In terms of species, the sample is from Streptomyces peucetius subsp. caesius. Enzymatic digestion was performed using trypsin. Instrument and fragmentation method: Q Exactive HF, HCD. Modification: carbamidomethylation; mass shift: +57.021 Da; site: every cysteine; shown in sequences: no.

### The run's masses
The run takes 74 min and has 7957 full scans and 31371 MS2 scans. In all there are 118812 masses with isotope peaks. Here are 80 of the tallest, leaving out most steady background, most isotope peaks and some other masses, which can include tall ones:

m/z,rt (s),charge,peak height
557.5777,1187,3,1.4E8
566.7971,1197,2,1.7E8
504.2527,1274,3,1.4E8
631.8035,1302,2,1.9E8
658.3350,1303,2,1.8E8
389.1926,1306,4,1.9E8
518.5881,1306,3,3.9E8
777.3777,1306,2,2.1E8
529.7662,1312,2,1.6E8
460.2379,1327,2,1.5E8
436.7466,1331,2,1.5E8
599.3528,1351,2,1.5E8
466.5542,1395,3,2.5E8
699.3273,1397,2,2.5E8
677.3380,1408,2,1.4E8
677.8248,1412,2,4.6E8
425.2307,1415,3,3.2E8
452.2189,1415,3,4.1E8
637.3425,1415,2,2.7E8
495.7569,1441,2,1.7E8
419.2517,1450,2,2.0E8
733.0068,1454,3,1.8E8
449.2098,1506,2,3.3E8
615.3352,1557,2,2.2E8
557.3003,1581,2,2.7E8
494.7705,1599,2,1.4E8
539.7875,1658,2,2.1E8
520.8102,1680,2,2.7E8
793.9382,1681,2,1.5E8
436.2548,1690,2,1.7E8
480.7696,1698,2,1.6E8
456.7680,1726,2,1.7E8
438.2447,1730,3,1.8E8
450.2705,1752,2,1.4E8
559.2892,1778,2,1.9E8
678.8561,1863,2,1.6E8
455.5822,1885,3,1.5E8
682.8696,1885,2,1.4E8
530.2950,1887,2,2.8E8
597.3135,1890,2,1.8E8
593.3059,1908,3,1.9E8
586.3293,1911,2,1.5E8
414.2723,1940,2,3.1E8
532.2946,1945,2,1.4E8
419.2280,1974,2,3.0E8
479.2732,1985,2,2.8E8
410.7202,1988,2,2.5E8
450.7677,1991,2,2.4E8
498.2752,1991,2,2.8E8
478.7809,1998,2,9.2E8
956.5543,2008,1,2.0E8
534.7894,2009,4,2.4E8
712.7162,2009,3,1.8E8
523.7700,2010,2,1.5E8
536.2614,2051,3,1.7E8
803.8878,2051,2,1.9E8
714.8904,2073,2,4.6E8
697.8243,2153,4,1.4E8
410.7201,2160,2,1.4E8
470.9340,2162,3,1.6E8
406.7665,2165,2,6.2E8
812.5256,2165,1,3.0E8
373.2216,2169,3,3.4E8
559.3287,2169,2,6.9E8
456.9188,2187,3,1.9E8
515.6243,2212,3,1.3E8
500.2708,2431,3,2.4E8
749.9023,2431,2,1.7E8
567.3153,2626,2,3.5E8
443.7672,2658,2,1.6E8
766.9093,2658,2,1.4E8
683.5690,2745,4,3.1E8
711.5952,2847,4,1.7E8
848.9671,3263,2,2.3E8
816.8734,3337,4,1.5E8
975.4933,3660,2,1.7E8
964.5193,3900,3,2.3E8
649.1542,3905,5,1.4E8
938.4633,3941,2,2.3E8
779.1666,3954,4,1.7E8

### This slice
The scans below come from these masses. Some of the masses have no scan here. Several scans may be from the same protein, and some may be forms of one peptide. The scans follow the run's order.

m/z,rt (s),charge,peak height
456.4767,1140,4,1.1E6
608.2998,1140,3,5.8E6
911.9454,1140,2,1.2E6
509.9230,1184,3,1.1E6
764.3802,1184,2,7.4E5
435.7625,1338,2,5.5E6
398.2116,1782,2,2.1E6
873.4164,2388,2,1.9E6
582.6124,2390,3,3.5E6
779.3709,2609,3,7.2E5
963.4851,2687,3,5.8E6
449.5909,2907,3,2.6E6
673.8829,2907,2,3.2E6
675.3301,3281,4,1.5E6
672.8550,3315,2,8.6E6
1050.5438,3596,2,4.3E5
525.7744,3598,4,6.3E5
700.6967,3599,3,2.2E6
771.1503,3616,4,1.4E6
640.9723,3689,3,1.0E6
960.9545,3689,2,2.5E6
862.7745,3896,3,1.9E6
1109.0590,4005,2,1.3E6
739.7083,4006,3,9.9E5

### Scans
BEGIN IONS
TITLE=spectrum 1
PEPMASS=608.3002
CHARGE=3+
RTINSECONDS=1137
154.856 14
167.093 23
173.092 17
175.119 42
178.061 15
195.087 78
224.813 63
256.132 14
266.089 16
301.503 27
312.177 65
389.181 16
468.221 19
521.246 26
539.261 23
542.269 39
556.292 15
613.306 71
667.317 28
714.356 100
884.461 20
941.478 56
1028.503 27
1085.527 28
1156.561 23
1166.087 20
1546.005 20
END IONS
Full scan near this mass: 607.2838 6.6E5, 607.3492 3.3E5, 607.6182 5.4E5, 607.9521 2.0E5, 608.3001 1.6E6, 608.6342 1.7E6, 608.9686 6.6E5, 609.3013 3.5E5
Fragment assignments:
m/z 175.119: y1 +R
m/z 312.177: y2 +H
m/z 542.269: y4 +TE
m/z 613.306: y5 +A
m/z 714.356: y6 +T
m/z 884.461: y8 +GL
m/z 941.478: y9 +G
m/z 1028.503: y10 +S
m/z 1085.527: y11 +G
m/z 1156.561: y12 +A
m/z 195.087: b2 +GH
m/z 468.221: b5 +TAT
m/z 539.261: b6 +A
m/z 667.317: b7 +Q
m/z 521.246: b6-H2O
m/z 389.181: b9-H2O²⁺
m/z 167.093: a2
m/z 173.092: internal TA
Proposed peptide: GHTATAQAGSGGLTATEHR (high, 99%)
Source protein: Insulinase family protein (OGH68_27895, A0ABY6ID21)

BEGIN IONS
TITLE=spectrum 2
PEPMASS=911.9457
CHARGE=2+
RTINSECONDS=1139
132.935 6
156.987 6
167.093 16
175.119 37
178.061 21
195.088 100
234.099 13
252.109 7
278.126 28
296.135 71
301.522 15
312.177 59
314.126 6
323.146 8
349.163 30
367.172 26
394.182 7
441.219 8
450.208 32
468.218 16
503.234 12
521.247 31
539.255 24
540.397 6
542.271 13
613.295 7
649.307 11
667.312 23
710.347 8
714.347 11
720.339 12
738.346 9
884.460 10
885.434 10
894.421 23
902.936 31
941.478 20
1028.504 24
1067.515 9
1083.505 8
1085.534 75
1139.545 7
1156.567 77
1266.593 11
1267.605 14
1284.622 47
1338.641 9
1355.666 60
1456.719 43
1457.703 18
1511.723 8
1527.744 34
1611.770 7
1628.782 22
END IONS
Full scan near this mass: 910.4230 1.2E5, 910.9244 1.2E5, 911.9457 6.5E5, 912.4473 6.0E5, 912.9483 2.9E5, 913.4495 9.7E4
Same neutral mass as scan 1, at another charge and at about the same time. The peaks in common include scan 1's y4, y5, y6, y8, y9, y10, y11 and y12.
Fragment assignments:
m/z 175.119: y1 +R
m/z 312.177: y2 +H
m/z 441.219: y3 +E
m/z 542.271: y4 +T
m/z 613.295: y5 +A
m/z 714.347: y6 +T
m/z 884.460: y8 +GL
m/z 941.478: y9 +G
m/z 1028.504: y10 +S
m/z 1085.534: y11 +G
m/z 1156.567: y12 +A
m/z 1284.622: y13 +Q
m/z 1355.666: y14 +A
m/z 1456.719: y15 +T
m/z 1527.744: y16 +A
m/z 1628.782: y17 +T
m/z 195.088: b2 +GH
m/z 296.135: b3 +T
m/z 367.172: b4 +A
m/z 468.218: b5 +T
m/z 539.255: b6 +A
m/z 667.312: b7 +Q
m/z 738.346: b8 +A
m/z 1511.723: b17
m/z 1067.515: y11-H2O
m/z 1139.545: y12-NH3
m/z 1267.605: y13-NH3
m/z 1338.641: y14-NH3
m/z 1611.770: y17-NH3
m/z 278.126: b3-H2O
m/z 349.163: b4-H2O
m/z 450.208: b5-H2O
m/z 521.247: b6-H2O
m/z 649.307: b7-H2O
m/z 720.339: b8-H2O
m/z 167.093: a2
m/z 902.936: parent-H2O²⁺
Proposed peptide: GHTATAQAGSGGLTATEHR (high, 99%)
Source protein: Insulinase family protein (OGH68_27895, A0ABY6ID21)

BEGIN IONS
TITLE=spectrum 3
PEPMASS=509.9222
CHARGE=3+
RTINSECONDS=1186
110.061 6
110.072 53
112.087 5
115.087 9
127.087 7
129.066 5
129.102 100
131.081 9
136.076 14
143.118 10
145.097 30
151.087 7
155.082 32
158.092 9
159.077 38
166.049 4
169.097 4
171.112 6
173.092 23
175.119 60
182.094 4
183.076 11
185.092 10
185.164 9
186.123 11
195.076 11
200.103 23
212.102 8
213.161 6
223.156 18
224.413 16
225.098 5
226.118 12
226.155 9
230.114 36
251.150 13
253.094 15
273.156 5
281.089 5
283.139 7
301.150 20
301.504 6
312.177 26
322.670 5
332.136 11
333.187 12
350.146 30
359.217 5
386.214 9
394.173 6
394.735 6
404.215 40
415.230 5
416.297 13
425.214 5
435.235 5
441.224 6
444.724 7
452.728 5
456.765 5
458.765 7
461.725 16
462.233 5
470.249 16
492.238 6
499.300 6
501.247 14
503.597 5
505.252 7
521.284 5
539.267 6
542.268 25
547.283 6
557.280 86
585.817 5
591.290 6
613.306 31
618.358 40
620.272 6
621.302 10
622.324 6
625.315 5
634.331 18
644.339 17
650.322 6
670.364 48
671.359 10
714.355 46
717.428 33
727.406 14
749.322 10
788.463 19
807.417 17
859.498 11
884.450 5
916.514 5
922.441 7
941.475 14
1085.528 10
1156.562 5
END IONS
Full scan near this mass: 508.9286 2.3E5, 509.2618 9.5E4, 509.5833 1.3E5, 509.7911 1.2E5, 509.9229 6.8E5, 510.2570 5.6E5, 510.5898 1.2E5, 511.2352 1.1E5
Relative to scan 2, this peptide measures about 295.13 Da lighter. The peaks in common include that scan's y3, y4, y5, y6, y8, y9, y11 and y12. Shifted by that mass: that scan's b5 to 173.092 (b2 here).
Fragment assignments:
m/z 175.119: y1 +R
m/z 312.177: y2 +H
m/z 441.224: y3 +E
m/z 542.268: y4 +T
m/z 613.306: y5 +A
m/z 714.355: y6 +T
m/z 884.450: y8 +GL
m/z 941.475: y9 +G
m/z 1085.528: y11 +GS
m/z 1156.562: y12 +A
m/z 173.092: b2 +AT
m/z 158.092: y1-NH3
m/z 462.233: y9-H2O²⁺
m/z 155.082: b2-H2O
m/z 226.118: b3-H2O
m/z 425.214: b5-H2O
m/z 145.097: a2
m/z 283.139: internal TAQ-H2O
m/z 301.150: internal TAQ
m/z 110.072: imm. H
m/z 112.087: imm. R-NH3
Proposed peptide: ATAQAGSGGLTATEHR (high, 99%)
Source protein: Insulinase family protein (OGH68_27895, A0ABY6ID21)

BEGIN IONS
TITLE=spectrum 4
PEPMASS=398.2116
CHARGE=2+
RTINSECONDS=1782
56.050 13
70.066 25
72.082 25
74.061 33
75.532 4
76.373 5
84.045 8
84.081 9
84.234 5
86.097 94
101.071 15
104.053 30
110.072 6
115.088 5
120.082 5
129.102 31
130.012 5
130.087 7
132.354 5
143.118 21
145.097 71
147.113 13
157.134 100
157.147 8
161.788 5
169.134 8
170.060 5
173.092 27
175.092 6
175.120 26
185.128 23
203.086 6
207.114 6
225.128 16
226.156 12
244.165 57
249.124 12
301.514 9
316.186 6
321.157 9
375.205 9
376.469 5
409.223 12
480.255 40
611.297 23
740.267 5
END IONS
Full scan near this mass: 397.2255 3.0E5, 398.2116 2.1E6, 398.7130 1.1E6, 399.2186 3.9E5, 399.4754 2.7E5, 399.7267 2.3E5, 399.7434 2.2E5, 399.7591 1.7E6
Fragment assignments:
m/z 175.120: y1 +R
m/z 409.223: y3 +AY
m/z 480.255: y4 +A
m/z 611.297: y5 +M
m/z 185.128: b2 +AL
m/z 321.157: y2-NH3
m/z 157.134: a2
m/z 175.092: internal MA-CO
m/z 203.086: internal MA
m/z 86.097: imm. L/I
m/z 104.053: imm. M
Proposed peptide: ALMAAYR (fairly high, 90%)
Source protein: Insulinase family protein (OGH68_27895, A0ABY6ID21)

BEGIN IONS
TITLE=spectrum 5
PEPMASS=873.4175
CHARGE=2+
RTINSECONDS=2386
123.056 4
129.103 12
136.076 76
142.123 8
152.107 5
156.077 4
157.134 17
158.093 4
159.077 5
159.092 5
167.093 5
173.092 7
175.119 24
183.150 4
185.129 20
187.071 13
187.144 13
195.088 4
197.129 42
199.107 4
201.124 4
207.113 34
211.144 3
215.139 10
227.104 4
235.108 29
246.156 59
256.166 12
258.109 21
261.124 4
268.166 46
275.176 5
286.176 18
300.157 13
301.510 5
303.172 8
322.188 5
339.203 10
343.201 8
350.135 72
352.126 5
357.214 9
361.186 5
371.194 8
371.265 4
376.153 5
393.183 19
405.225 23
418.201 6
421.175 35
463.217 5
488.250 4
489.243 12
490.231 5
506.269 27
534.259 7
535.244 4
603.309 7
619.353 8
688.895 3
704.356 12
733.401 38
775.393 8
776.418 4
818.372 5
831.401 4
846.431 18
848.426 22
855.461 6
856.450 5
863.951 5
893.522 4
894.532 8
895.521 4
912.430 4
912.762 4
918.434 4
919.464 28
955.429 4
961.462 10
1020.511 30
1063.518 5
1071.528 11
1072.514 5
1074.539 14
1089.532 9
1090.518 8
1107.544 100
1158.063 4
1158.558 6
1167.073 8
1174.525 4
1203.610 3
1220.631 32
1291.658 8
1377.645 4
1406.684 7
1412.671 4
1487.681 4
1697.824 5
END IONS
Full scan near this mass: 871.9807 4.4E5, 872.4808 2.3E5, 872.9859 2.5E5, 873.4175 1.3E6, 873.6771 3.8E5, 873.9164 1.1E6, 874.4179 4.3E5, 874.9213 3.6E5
Fragment assignments:
m/z 175.119: y1 +R
m/z 246.156: y2 +A
m/z 361.186: y3 +D
m/z 490.231: y4 +E
m/z 603.309: y5 +L
m/z 704.356: y6 +T
m/z 775.393: y7 +A
m/z 846.431: y8 +A
m/z 961.462: y9 +D
m/z 1074.539: y10 +L
m/z 211.144: b2 +PI
m/z 268.166: b3 +G
m/z 158.093: y1-NH3
m/z 183.150: a2
Proposed peptide: PIGSMADLDAATLEDAR (fairly high, 90%)
Source protein: Insulinase family protein (OGH68_27895, A0ABY6ID21)

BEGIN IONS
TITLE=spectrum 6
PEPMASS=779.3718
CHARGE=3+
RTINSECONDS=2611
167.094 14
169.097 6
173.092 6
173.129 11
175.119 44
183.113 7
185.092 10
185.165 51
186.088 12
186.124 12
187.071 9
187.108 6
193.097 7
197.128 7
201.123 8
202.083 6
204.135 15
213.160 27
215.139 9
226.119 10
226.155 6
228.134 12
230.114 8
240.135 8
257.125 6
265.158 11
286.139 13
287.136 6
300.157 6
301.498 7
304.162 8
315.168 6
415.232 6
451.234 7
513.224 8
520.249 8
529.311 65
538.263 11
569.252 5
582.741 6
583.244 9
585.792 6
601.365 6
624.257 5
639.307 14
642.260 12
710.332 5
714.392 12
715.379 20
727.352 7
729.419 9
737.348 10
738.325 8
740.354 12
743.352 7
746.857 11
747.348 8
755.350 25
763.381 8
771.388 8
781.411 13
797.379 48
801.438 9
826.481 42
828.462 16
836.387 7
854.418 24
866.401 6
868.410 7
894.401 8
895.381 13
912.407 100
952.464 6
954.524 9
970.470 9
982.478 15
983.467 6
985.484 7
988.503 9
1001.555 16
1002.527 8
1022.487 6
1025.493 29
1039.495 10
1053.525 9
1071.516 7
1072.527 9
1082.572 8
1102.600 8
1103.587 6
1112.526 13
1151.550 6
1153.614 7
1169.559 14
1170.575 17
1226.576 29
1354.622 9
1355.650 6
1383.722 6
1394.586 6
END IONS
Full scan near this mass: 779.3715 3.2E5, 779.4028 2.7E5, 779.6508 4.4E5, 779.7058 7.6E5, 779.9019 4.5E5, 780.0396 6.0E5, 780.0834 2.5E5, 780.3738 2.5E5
Fragment assignments:
m/z 175.119: y1 +R
m/z 304.162: y2 +E
m/z 451.234: y3 +F
m/z 226.119: y3²⁺
m/z 538.263: y4 +S
m/z 639.307: y5 +T
m/z 740.354: y6 +T
m/z 797.379: y7 +G
m/z 912.407: y8 +N(deam)
m/z 1025.493: y9 +L
m/z 1112.526: y10 +S
m/z 1169.559: y11 +G
m/z 1226.576: y12 +G
m/z 1354.622: y14 +GA
m/z 513.224: b5
m/z 642.260: b6 +E
m/z 755.350: b7 +L
m/z 854.418: b8 +V
m/z 982.478: b9 +Q
m/z 1039.495: b10 +G
m/z 520.249: b10²⁺
m/z 287.136: y2-NH3
m/z 894.401: y8-H2O
m/z 895.381: y8-NH3
m/z 1151.550: y11-H2O
m/z 624.257: b6-H2O
m/z 737.348: b7-H2O
m/z 738.325: b7-NH3
m/z 727.352: a7
m/z 173.129: internal SL-CO
m/z 183.113: internal SL-H2O
m/z 185.165: internal LV-CO
m/z 186.088: internal QG
m/z 201.123: internal SL
m/z 202.083: internal GGS
m/z 213.160: internal LV
m/z 228.134: internal VQ
m/z 257.125: internal QGA
m/z 286.139: internal LN(deam)G
m/z 315.168: internal GGSL
Proposed peptide: GNGHFELVQGAGGSLN(deam)GTTSFER (high, 99%)
Source protein: Insulinase family protein (OGH68_27895, A0ABY6ID21)

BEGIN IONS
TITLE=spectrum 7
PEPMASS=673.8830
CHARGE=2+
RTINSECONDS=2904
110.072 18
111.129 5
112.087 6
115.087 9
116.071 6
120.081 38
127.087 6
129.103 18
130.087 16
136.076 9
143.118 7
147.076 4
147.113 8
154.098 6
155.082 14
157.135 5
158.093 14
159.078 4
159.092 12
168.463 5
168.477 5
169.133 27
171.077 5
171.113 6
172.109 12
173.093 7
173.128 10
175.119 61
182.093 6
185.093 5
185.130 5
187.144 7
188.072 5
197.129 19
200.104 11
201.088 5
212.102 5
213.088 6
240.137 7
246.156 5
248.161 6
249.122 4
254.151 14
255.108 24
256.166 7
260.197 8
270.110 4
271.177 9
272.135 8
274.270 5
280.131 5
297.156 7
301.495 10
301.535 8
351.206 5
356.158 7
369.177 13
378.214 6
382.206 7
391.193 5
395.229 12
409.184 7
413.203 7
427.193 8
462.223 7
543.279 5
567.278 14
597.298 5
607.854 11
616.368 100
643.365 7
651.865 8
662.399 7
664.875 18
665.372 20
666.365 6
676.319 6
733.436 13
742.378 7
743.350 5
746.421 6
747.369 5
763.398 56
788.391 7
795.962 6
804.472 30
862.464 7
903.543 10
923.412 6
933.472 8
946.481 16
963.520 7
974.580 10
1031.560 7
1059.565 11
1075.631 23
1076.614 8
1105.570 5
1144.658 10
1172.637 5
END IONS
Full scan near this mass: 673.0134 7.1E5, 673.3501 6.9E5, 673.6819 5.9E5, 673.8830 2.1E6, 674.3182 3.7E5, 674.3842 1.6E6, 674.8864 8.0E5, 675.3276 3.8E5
Fragment assignments:
m/z 175.119: y1 +R
m/z 662.399: y6
m/z 733.436: y7 +A
m/z 804.472: y8 +A
m/z 903.543: y9 +V
m/z 974.580: y10 +A
m/z 1075.631: y11 +T
m/z 616.368: y12²⁺ +R
m/z 272.135: b2 +DR
m/z 742.378: b8
m/z 946.481: b10 +FG
m/z 1059.565: b11 +L
m/z 1172.637: b12 +L
m/z 158.093: y1-NH3
m/z 271.177: y2-NH3
m/z 607.854: y12-NH3²⁺
m/z 255.108: b2-NH3
m/z 356.158: b3-NH3
m/z 427.193: b4-NH3
m/z 597.298: b6-NH3
m/z 1031.560: a11
m/z 664.875: parent-H2O²⁺
m/z 665.372: parent-NH3²⁺
m/z 143.118: internal AV-CO
m/z 155.082: internal TA-H2O
m/z 171.113: internal AV
m/z 173.093: internal TA
m/z 200.104: internal AAG
m/z 112.087: imm. R-NH3
m/z 120.081: imm. F
Proposed peptide: DRTAVAAGFGLLR (high, 99%)
Source protein: Insulinase family protein (OGH68_27895, A0ABY6ID21)

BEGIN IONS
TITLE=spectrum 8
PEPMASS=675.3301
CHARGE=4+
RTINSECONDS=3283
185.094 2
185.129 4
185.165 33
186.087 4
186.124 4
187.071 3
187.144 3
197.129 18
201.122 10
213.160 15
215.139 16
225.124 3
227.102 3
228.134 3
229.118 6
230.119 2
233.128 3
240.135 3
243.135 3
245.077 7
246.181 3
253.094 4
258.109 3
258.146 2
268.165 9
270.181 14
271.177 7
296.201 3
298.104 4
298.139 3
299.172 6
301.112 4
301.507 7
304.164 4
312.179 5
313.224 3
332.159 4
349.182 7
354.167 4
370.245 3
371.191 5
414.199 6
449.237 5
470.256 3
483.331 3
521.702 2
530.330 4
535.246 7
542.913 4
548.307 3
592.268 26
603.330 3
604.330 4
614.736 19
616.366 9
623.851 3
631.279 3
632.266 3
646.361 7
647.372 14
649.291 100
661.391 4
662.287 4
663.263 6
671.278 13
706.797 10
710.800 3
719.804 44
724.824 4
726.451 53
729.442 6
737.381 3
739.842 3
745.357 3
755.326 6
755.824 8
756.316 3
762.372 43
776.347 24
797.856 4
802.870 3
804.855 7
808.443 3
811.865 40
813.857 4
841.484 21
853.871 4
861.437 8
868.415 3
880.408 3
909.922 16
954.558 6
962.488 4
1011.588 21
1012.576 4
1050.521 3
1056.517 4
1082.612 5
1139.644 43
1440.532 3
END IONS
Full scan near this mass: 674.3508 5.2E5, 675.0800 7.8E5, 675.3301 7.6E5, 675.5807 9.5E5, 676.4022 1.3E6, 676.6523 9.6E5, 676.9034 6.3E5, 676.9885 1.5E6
Fragment assignments:
m/z 349.182: y3 +SSR
m/z 535.246: y5 +GE
m/z 592.268: y6 +G
m/z 649.291: y7 +G
m/z 762.372: y8 +L
m/z 861.437: y9 +V
m/z 962.488: y10 +T
m/z 662.287: b12²⁺
m/z 719.804: b13²⁺ +D
m/z 776.347: b14²⁺ +L
m/z 811.865: b15²⁺ +A
m/z 332.159: y3-NH3
m/z 631.279: y7-H2O
m/z 632.266: y7-NH3
m/z 710.800: b13-H2O²⁺
m/z 909.922: b17-H2O²⁺
m/z 228.134: internal LGG
m/z 258.109: internal DAA
m/z 270.181: internal VLG
m/z 301.112: internal GGGE
m/z 371.191: internal AADL
Proposed peptide: LPHDGTRECDAADLALTVLGGGESSR selected as M+1 (fairly high, 90%)
Source protein: Insulinase family protein (OGH68_27895, A0ABY6ID21)

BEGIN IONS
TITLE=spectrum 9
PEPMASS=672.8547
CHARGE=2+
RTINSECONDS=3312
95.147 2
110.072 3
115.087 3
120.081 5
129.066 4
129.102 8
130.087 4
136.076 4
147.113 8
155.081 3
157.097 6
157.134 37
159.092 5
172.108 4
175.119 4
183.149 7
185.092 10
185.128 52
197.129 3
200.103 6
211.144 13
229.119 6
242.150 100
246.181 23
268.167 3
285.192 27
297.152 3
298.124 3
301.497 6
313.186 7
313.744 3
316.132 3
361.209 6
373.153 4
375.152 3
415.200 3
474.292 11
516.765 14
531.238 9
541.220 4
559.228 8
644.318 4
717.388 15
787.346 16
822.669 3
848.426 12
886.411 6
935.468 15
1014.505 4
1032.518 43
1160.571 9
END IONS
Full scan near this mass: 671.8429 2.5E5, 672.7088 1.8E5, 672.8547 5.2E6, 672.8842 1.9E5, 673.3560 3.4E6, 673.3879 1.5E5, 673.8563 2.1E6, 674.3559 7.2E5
Fragment assignments:
m/z 147.113: y1 +K
m/z 246.181: y2 +V
m/z 361.209: y3 +D
m/z 474.292: y4 +L
m/z 717.388: y6 +GW
m/z 848.426: y7 +M
m/z 935.468: y8 +S
m/z 1032.518: y9 +P
m/z 516.765: y9²⁺
m/z 1160.571: y11 +GA
m/z 185.128: b2 +LA
m/z 242.150: b3 +G
m/z 313.186: b4 +A
m/z 129.102: y1-H2O
m/z 130.087: y1-NH3
m/z 1014.505: y9-H2O
m/z 157.134: a2
m/z 285.192: a4
m/z 129.066: internal AG
m/z 157.097: internal PS-CO
m/z 185.092: internal PS
m/z 200.103: internal AGA
m/z 229.119: internal LD
m/z 298.124: internal PSM-H2O
m/z 316.132: internal PSM
m/z 373.153: internal PSMG
m/z 415.200: internal WLD
m/z 159.092: imm. W
Proposed peptide: LAGAPSMGWLDVK (high, 99%)
Source protein: Insulinase family protein (OGH68_27895, A0ABY6ID21)

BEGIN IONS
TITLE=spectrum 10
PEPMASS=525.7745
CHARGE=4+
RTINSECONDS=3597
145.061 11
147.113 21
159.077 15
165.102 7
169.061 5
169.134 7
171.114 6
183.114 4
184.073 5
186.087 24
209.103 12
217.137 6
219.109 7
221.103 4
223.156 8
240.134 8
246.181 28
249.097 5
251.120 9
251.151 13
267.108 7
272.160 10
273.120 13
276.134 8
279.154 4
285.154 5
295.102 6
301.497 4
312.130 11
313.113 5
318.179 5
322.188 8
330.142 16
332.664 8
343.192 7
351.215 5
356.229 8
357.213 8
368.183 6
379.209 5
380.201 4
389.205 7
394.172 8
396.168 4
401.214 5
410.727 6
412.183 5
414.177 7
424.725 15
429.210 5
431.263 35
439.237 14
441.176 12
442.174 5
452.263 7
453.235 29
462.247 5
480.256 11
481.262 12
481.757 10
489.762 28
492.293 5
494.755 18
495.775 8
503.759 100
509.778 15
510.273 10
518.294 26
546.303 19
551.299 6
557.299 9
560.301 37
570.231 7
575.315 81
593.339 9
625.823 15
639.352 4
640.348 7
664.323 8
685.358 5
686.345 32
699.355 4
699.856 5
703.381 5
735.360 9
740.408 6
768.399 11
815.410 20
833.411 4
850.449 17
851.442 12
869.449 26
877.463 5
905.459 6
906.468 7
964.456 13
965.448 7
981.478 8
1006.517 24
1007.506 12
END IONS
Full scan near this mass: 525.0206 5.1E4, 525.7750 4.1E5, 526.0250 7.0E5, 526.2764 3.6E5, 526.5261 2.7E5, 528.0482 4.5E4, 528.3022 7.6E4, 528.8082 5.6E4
Fragment assignments:
m/z 147.113: y1 +K
m/z 246.181: y2 +V
m/z 431.263: y4 +GQ
m/z 518.294: y5 +S
m/z 575.315: y6 +G
m/z 703.381: y7 +Q
m/z 850.449: y8 +F
m/z 981.478: y9 +M
m/z 159.077: b2 +TG
m/z 272.160: b3 +L
m/z 480.256: b5 +AH
m/z 593.339: b6 +L
m/z 740.408: b7 +F
m/z 869.449: b8 +E
m/z 1006.517: b9 +H
m/z 503.759: b9²⁺
m/z 560.301: b10²⁺ +L
m/z 625.823: b11²⁺ +M
m/z 699.355: b12²⁺ +F
m/z 356.229: y3-H2O
m/z 357.213: y3-NH3
m/z 557.299: y6-H2O
m/z 279.154: y6-H2O²⁺
m/z 685.358: y7-H2O
m/z 686.345: y7-NH3
m/z 833.411: y8-NH3
m/z 964.456: y9-NH3
m/z 462.247: b5-H2O
m/z 851.442: b8-H2O
m/z 494.755: b9-H2O²⁺
m/z 551.299: b10-H2O²⁺
m/z 452.263: a5
m/z 145.061: internal GS
m/z 171.114: internal GL
m/z 186.087: internal QG
m/z 209.103: internal AH
m/z 223.156: internal HL-CO
m/z 249.097: internal EH-H2O
m/z 251.151: internal HL
m/z 267.108: internal EH
m/z 273.120: internal QGS
m/z 276.134: internal FQ
m/z 285.154: internal GQV
m/z 322.188: internal LAH
m/z 330.142: internal QGSG
m/z 379.209: internal GLAH
m/z 396.168: internal FEH-H2O
m/z 414.177: internal FEH
m/z 699.856: b12²⁺ iso1
Proposed peptide: TGLAHLFEHLMFQGSGQVK (high, 99%)
Source protein: Insulinase family protein (OGH68_27895, A0ABY6ID21)

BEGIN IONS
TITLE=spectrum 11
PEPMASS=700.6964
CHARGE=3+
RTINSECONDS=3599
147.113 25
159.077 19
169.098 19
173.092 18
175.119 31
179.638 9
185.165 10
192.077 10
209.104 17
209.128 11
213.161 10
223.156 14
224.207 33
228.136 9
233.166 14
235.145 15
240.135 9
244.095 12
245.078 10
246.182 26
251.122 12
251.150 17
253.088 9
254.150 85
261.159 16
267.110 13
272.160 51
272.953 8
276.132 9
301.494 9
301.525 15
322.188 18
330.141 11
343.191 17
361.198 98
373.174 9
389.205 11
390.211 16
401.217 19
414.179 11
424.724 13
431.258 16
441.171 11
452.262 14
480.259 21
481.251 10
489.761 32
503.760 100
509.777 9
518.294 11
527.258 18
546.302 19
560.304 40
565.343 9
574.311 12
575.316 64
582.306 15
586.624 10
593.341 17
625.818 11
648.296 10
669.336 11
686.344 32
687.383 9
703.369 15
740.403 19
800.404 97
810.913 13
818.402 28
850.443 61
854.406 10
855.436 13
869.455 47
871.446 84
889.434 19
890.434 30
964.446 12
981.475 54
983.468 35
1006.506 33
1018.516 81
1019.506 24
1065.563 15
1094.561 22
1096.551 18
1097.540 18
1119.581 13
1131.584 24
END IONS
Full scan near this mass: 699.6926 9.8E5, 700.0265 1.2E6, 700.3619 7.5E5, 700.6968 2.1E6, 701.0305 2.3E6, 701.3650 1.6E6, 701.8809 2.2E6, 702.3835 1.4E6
Same neutral mass as scan 10, at another charge and at about the same time. The peaks in common include that scan's y1, y2, y4, y5, y6, y7, y8 and y9.
Fragment assignments:
m/z 147.113: y1 +K
m/z 246.182: y2 +V
m/z 431.258: y4 +GQ
m/z 518.294: y5 +S
m/z 575.316: y6 +G
m/z 703.369: y7 +Q
m/z 850.443: y8 +F
m/z 981.475: y9 +M
m/z 1094.561: y10 +L
m/z 810.913: y14²⁺
m/z 159.077: b2 +TG
m/z 272.160: b3 +L
m/z 343.191: b4 +A
m/z 480.259: b5 +H
m/z 593.341: b6 +L
m/z 740.403: b7 +F
m/z 869.455: b8 +E
m/z 1006.506: b9 +H
m/z 503.760: b9²⁺
m/z 1119.581: b10 +L
m/z 560.304: b10²⁺
m/z 625.818: b11²⁺ +M
m/z 686.344: y7-NH3
m/z 964.446: y9-NH3
m/z 254.150: b3-H2O
m/z 452.262: a5
m/z 565.343: a6
m/z 322.188: internal LAH
m/z 330.141: internal QGSG
m/z 414.179: internal FEH
m/z 527.258: internal HLFE
Proposed peptide: TGLAHLFEHLMFQGSGQVK (high, 99%)
Source protein: Insulinase family protein (OGH68_27895, A0ABY6ID21)

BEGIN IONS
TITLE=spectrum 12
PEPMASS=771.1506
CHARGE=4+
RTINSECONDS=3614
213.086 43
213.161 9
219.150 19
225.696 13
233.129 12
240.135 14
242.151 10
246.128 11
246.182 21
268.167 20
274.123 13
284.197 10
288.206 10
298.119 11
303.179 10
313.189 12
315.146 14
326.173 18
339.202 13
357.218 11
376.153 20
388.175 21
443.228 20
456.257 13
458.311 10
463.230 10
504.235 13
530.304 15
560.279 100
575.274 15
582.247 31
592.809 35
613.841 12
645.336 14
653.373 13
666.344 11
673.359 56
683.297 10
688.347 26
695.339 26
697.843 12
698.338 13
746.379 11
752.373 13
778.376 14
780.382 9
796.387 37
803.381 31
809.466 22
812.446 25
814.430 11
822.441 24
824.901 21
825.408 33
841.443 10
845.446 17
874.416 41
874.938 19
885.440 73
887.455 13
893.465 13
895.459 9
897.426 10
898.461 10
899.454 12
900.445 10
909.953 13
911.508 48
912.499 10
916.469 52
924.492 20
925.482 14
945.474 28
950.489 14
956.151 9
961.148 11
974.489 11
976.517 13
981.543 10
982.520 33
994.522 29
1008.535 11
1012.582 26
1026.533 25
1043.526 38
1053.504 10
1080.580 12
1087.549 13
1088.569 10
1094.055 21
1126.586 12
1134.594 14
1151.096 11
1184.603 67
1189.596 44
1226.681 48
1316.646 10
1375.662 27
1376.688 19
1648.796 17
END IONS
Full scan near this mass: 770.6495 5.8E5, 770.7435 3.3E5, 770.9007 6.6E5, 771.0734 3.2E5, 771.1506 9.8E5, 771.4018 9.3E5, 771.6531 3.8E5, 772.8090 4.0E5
Fragment assignments:
m/z 246.182: y2 +VK
m/z 812.446: y7
m/z 911.508: y8 +V
m/z 456.257: y8²⁺
m/z 1026.533: y9 +D
m/z 1189.596: y10 +Y
m/z 1375.662: y11 +W
m/z 688.347: y11²⁺
m/z 1648.796: y13 +CL
m/z 824.901: y13²⁺
m/z 909.953: y15²⁺ +AV
m/z 945.474: y16²⁺ +A
m/z 1043.526: y18²⁺ +PV
m/z 1094.055: y19²⁺ +T
m/z 961.148: y25³⁺
m/z 780.382: b7
m/z 893.465: b8 +L
m/z 994.522: b9 +T
m/z 357.218: y3-H2O
m/z 1008.535: y9-H2O
m/z 976.517: b9-H2O
m/z 242.151: internal VAA
m/z 268.167: internal PVA
m/z 339.202: internal PVAA
m/z 825.408: y13²⁺ iso1
Proposed peptide: VVLSEDHLTPVAAVCLWYDVGSRHEVK selected as M+2 (high, 99%)
Source protein: Insulinase family protein (OGH68_27895, A0ABY6ID21)

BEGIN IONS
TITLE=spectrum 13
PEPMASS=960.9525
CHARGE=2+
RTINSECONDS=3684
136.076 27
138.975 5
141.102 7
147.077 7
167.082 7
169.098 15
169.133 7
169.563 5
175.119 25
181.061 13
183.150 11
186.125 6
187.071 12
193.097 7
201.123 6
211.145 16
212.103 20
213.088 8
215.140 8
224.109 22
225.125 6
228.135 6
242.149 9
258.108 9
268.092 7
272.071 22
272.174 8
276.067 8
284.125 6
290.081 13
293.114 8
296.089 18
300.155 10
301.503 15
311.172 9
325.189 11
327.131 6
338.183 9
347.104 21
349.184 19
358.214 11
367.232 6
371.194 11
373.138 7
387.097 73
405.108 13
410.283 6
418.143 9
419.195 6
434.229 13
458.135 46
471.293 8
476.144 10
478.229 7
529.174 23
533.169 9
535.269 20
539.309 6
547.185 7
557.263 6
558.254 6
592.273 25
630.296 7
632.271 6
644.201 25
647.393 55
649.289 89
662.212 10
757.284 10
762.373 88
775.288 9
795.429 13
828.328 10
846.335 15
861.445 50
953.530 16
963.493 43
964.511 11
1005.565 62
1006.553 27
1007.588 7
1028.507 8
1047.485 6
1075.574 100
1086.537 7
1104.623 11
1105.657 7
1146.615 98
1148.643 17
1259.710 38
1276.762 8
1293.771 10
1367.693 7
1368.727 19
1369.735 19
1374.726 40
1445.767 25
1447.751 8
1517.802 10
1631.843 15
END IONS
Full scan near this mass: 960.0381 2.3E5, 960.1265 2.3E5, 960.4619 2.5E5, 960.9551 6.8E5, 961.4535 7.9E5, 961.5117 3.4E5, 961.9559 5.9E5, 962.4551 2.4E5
Fragment assignments:
m/z 175.119: y1 +R
m/z 349.184: y3 +SS
m/z 478.229: y4 +E
m/z 592.273: y6 +GG
m/z 649.289: y7 +G
m/z 762.373: y8 +L
m/z 861.445: y9 +V
m/z 1075.574: y11 +LT
m/z 1146.615: y12 +A
m/z 1259.710: y13 +L
m/z 1374.726: y14 +D
m/z 1445.767: y15 +A
m/z 1631.843: y17 +DA
m/z 290.081: b2 +EC
m/z 405.108: b3 +D
m/z 476.144: b4 +A
m/z 547.185: b5 +A
m/z 662.212: b6 +D
m/z 775.288: b7 +L
m/z 846.335: b8 +A
m/z 632.271: y7-NH3
m/z 272.071: b2-H2O
m/z 387.097: b3-H2O
m/z 458.135: b4-H2O
m/z 529.174: b5-H2O
m/z 644.201: b6-H2O
m/z 757.284: b7-H2O
m/z 828.328: b8-H2O
m/z 187.071: internal DA
m/z 201.123: internal TV
m/z 215.140: internal LT
m/z 228.135: internal LGG
m/z 258.108: internal DAA
m/z 276.067: internal CD
m/z 300.155: internal ADL
m/z 347.104: internal CDA
m/z 371.194: internal AADL
m/z 373.138: internal DAAD
m/z 418.143: internal CDAA
Proposed peptide: ECDAADLALTVLGGGESSR (high, 99%)
Source protein: Insulinase family protein (OGH68_27895, A0ABY6ID21)

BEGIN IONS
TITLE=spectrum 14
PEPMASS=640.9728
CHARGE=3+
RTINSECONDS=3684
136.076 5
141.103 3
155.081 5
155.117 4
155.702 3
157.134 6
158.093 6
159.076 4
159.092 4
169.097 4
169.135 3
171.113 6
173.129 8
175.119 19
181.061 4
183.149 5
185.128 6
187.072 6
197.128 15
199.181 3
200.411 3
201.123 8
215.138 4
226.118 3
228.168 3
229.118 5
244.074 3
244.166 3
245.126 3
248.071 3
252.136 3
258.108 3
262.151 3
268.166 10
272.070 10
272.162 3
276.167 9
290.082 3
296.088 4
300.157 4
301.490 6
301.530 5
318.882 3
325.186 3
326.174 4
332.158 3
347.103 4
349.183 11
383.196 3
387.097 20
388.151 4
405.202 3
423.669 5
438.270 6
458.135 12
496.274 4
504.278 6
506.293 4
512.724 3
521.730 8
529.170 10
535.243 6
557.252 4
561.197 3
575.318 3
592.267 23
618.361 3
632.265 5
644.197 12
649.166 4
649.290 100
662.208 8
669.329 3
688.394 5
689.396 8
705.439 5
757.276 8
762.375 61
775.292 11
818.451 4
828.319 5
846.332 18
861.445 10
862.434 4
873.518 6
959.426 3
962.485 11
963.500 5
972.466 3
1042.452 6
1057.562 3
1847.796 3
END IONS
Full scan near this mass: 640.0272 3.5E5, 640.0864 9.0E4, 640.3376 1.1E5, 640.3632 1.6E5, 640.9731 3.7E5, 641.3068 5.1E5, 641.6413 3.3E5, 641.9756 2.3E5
Same neutral mass as scan 13, in a different charge state and at about the same time. Shared peaks include scan 13's b7, b8, y1, y3, y6, y7, y8 and y9.
Fragment assignments:
m/z 175.119: y1 +R
m/z 262.151: y2 +S
m/z 349.183: y3 +S
m/z 535.243: y5 +GE
m/z 592.267: y6 +G
m/z 649.290: y7 +G
m/z 762.375: y8 +L
m/z 861.445: y9 +V
m/z 962.485: y10 +T
m/z 290.082: b2 +EC
m/z 662.208: b6
m/z 775.292: b7 +L
m/z 846.332: b8 +A
m/z 158.093: y1-NH3
m/z 245.126: y2-NH3
m/z 332.158: y3-NH3
m/z 632.265: y7-NH3
m/z 1057.562: y11-H2O
m/z 272.070: b2-H2O
m/z 387.097: b3-H2O
m/z 458.135: b4-H2O
m/z 529.170: b5-H2O
m/z 644.197: b6-H2O
m/z 757.276: b7-H2O
m/z 828.319: b8-H2O
m/z 1042.452: b10-H2O
m/z 157.134: internal LA-CO
m/z 159.076: internal DA-CO
m/z 171.113: internal LG
m/z 173.129: internal TV-CO
m/z 185.128: internal LA
m/z 187.072: internal DA
m/z 197.128: internal LT-H2O
m/z 201.123: internal TV
m/z 215.138: internal LT
m/z 229.118: internal DL
m/z 258.108: internal DAA
m/z 300.157: internal ADL
m/z 347.103: internal CDA
Proposed peptide: ECDAADLALTVLGGGESSR (high, 99%)
Source protein: Insulinase family protein (OGH68_27895, A0ABY6ID21)

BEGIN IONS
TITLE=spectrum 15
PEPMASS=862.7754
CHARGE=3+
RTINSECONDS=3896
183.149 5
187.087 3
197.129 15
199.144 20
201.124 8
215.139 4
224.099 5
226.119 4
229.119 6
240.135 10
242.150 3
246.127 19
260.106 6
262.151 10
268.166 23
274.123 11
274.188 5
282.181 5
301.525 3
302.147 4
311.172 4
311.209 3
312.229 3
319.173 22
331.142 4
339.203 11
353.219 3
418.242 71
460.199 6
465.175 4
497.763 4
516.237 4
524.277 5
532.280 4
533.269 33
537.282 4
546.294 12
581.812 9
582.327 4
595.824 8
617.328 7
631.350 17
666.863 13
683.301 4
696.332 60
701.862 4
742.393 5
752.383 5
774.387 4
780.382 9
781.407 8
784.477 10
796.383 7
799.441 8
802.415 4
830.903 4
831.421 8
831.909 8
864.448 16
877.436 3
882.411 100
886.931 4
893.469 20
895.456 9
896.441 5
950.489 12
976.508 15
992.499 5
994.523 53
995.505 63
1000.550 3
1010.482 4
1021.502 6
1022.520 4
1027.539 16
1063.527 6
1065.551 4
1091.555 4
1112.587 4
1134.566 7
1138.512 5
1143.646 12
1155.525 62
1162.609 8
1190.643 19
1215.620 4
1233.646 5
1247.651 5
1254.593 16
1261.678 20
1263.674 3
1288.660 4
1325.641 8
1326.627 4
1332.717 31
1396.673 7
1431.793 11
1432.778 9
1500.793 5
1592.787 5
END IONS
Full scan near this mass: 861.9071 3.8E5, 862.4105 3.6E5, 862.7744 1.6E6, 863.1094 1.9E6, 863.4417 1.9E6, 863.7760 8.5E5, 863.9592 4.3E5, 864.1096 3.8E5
Fragment assignments:
m/z 262.151: y2 +SR
m/z 319.173: y3 +G
m/z 418.242: y4 +V
m/z 533.269: y5 +D
m/z 696.332: y6 +Y
m/z 882.411: y7 +W
m/z 995.505: y8 +L
m/z 1155.525: y9 +C
m/z 1254.593: y10 +V
m/z 1325.641: y11 +A
m/z 1396.673: y12 +A
m/z 1592.787: y14 +PV
m/z 199.144: b2 +VV
m/z 312.229: b3 +L
m/z 780.382: b7
m/z 893.469: b8 +L
m/z 994.523: b9 +T
m/z 497.763: b9²⁺
m/z 546.294: b10²⁺ +P
m/z 1190.643: b11 +V
m/z 595.824: b11²⁺
m/z 1261.678: b12 +A
m/z 631.350: b12²⁺
m/z 1332.717: b13 +A
m/z 666.863: b13²⁺
m/z 1431.793: b14 +V
m/z 1134.566: b20²⁺
m/z 302.147: y3-NH3
m/z 516.237: y5-NH3
m/z 895.456: y16-NH3²⁺
m/z 1021.502: y18-NH3²⁺
m/z 976.508: b9-H2O
m/z 537.282: b10-H2O²⁺
m/z 197.129: internal PV
m/z 201.124: internal LS
m/z 215.139: internal LT
m/z 242.150: internal VAA
m/z 246.127: internal CL-CO
m/z 260.106: internal VC
m/z 268.166: internal PVA
m/z 274.123: internal CL
m/z 331.142: internal AVC
m/z 339.203: internal PVAA
m/z 460.199: internal CLW
m/z 465.175: internal WYD
Proposed peptide: VVLSEDHLTPVAAVCLWYDVGSR (high, 99%)
Source protein: Insulinase family protein (OGH68_27895, A0ABY6ID21)

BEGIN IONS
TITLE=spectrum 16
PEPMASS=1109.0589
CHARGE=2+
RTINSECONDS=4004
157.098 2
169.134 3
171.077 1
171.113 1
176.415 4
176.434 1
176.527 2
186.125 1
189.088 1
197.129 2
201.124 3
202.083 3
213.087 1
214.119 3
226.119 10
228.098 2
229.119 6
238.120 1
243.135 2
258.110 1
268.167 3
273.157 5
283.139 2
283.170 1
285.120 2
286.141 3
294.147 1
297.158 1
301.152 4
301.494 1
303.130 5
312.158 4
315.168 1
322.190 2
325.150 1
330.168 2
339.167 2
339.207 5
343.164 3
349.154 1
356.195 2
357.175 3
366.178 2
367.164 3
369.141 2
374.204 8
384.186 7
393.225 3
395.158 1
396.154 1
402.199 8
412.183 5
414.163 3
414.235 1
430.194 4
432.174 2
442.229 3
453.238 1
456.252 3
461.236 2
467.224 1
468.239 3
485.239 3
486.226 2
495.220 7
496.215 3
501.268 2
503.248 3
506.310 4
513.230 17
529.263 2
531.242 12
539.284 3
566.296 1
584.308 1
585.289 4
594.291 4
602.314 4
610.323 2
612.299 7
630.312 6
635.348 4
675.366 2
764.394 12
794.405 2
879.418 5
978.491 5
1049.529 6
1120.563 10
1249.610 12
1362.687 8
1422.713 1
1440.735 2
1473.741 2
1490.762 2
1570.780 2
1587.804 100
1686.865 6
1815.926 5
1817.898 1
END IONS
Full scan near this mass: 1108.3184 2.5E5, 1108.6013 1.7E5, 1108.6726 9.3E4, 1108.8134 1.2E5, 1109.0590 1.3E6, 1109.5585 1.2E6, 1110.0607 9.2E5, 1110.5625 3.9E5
Fragment assignments:
m/z 322.190: y2 +RF
m/z 393.225: y3 +A
m/z 506.310: y4 +L
m/z 635.348: y5 +E
m/z 764.394: y6 +E
m/z 879.418: y7 +D
m/z 978.491: y8 +V
m/z 1049.529: y9 +A
m/z 1120.563: y10 +A
m/z 1249.610: y11 +E
m/z 1362.687: y12 +I
m/z 1490.762: y13 +Q
m/z 1587.804: y14 +P
m/z 794.405: y14²⁺
m/z 1686.865: y15 +V
m/z 1815.926: y16 +E
m/z 189.088: b2 +TS
m/z 303.130: b4 +GG
m/z 402.199: b5 +V
m/z 531.242: b6 +E
m/z 630.312: b7 +V
m/z 1473.741: y13-NH3
m/z 1570.780: y14-NH3
m/z 171.077: b2-H2O
m/z 228.098: b3-H2O
m/z 285.120: b4-H2O
m/z 384.186: b5-H2O
m/z 513.230: b6-H2O
m/z 612.299: b7-H2O
m/z 374.204: a5
m/z 503.248: a6
m/z 602.314: a7
m/z 157.098: internal GV
m/z 169.134: internal VP-CO
m/z 171.113: internal AV
m/z 197.129: internal VP
m/z 201.124: internal VE-CO
m/z 202.083: internal SGG
m/z 214.119: internal GGV
m/z 226.119: internal PQ
m/z 229.119: internal VE
m/z 243.135: internal IE
m/z 286.141: internal GVE
m/z 301.152: internal SGGV
m/z 343.164: internal GGVE
m/z 357.175: internal AAVD
m/z 442.229: internal QIEA
m/z 539.284: internal PQIEA
m/z 610.323: internal PQIEAA
Proposed peptide: TSGGVEVPQIEAAVDEELARF (high, 99%)
Source protein: Insulinase family protein (OGH68_27895, A0ABY6ID21)

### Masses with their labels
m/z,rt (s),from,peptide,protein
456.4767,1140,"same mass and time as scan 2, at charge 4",GHTATAQAGSGGLTATEHR,Insulinase family protein (A0ABY6ID21)
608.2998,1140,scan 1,GHTATAQAGSGGLTATEHR,Insulinase family protein (A0ABY6ID21)
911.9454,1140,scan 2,GHTATAQAGSGGLTATEHR,Insulinase family protein (A0ABY6ID21)
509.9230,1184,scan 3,ATAQAGSGGLTATEHR,Insulinase family protein (A0ABY6ID21)
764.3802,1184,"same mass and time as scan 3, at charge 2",ATAQAGSGGLTATEHR,Insulinase family protein (A0ABY6ID21)
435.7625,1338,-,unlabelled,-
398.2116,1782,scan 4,ALMAAYR,Insulinase family protein (A0ABY6ID21)
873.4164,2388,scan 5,PIGSMADLDAATLEDAR,Insulinase family protein (A0ABY6ID21)
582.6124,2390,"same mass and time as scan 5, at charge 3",PIGSMADLDAATLEDAR,Insulinase family protein (A0ABY6ID21)
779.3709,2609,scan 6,GNGHFELVQGAGGSLN(deam)GTTSFER,Insulinase family protein (A0ABY6ID21)
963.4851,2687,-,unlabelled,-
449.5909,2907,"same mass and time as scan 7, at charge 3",DRTAVAAGFGLLR,Insulinase family protein (A0ABY6ID21)
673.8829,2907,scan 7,DRTAVAAGFGLLR,Insulinase family protein (A0ABY6ID21)
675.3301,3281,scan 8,LPHDGTRECDAADLALTVLGGGESSR selected as M+1,Insulinase family protein (A0ABY6ID21)
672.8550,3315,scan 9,LAGAPSMGWLDVK,Insulinase family protein (A0ABY6ID21)
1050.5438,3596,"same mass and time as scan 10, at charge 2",TGLAHLFEHLMFQGSGQVK,Insulinase family protein (A0ABY6ID21)
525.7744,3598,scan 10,TGLAHLFEHLMFQGSGQVK,Insulinase family protein (A0ABY6ID21)
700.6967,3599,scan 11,TGLAHLFEHLMFQGSGQVK,Insulinase family protein (A0ABY6ID21)
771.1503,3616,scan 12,VVLSEDHLTPVAAVCLWYDVGSRHEVK selected as M+2,Insulinase family protein (A0ABY6ID21)
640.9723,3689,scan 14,ECDAADLALTVLGGGESSR,Insulinase family protein (A0ABY6ID21)
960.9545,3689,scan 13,ECDAADLALTVLGGGESSR,Insulinase family protein (A0ABY6ID21)
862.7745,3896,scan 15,VVLSEDHLTPVAAVCLWYDVGSR,Insulinase family protein (A0ABY6ID21)
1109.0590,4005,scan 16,TSGGVEVPQIEAAVDEELARF,Insulinase family protein (A0ABY6ID21)
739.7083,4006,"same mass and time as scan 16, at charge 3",TSGGVEVPQIEAAVDEELARF,Insulinase family protein (A0ABY6ID21)

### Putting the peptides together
- Scans 1, 2, 3, 4, 5, 6, 7, 8, 9, 10, 11, 12, 13, 14, 15 and 16: 13 peptides of Insulinase family protein (OGH68_27895, A0ABY6ID21). These scans cover residues 2-20, 27-53, 56-97, 174-190, 260-292 and 301-347 of its 449 residues.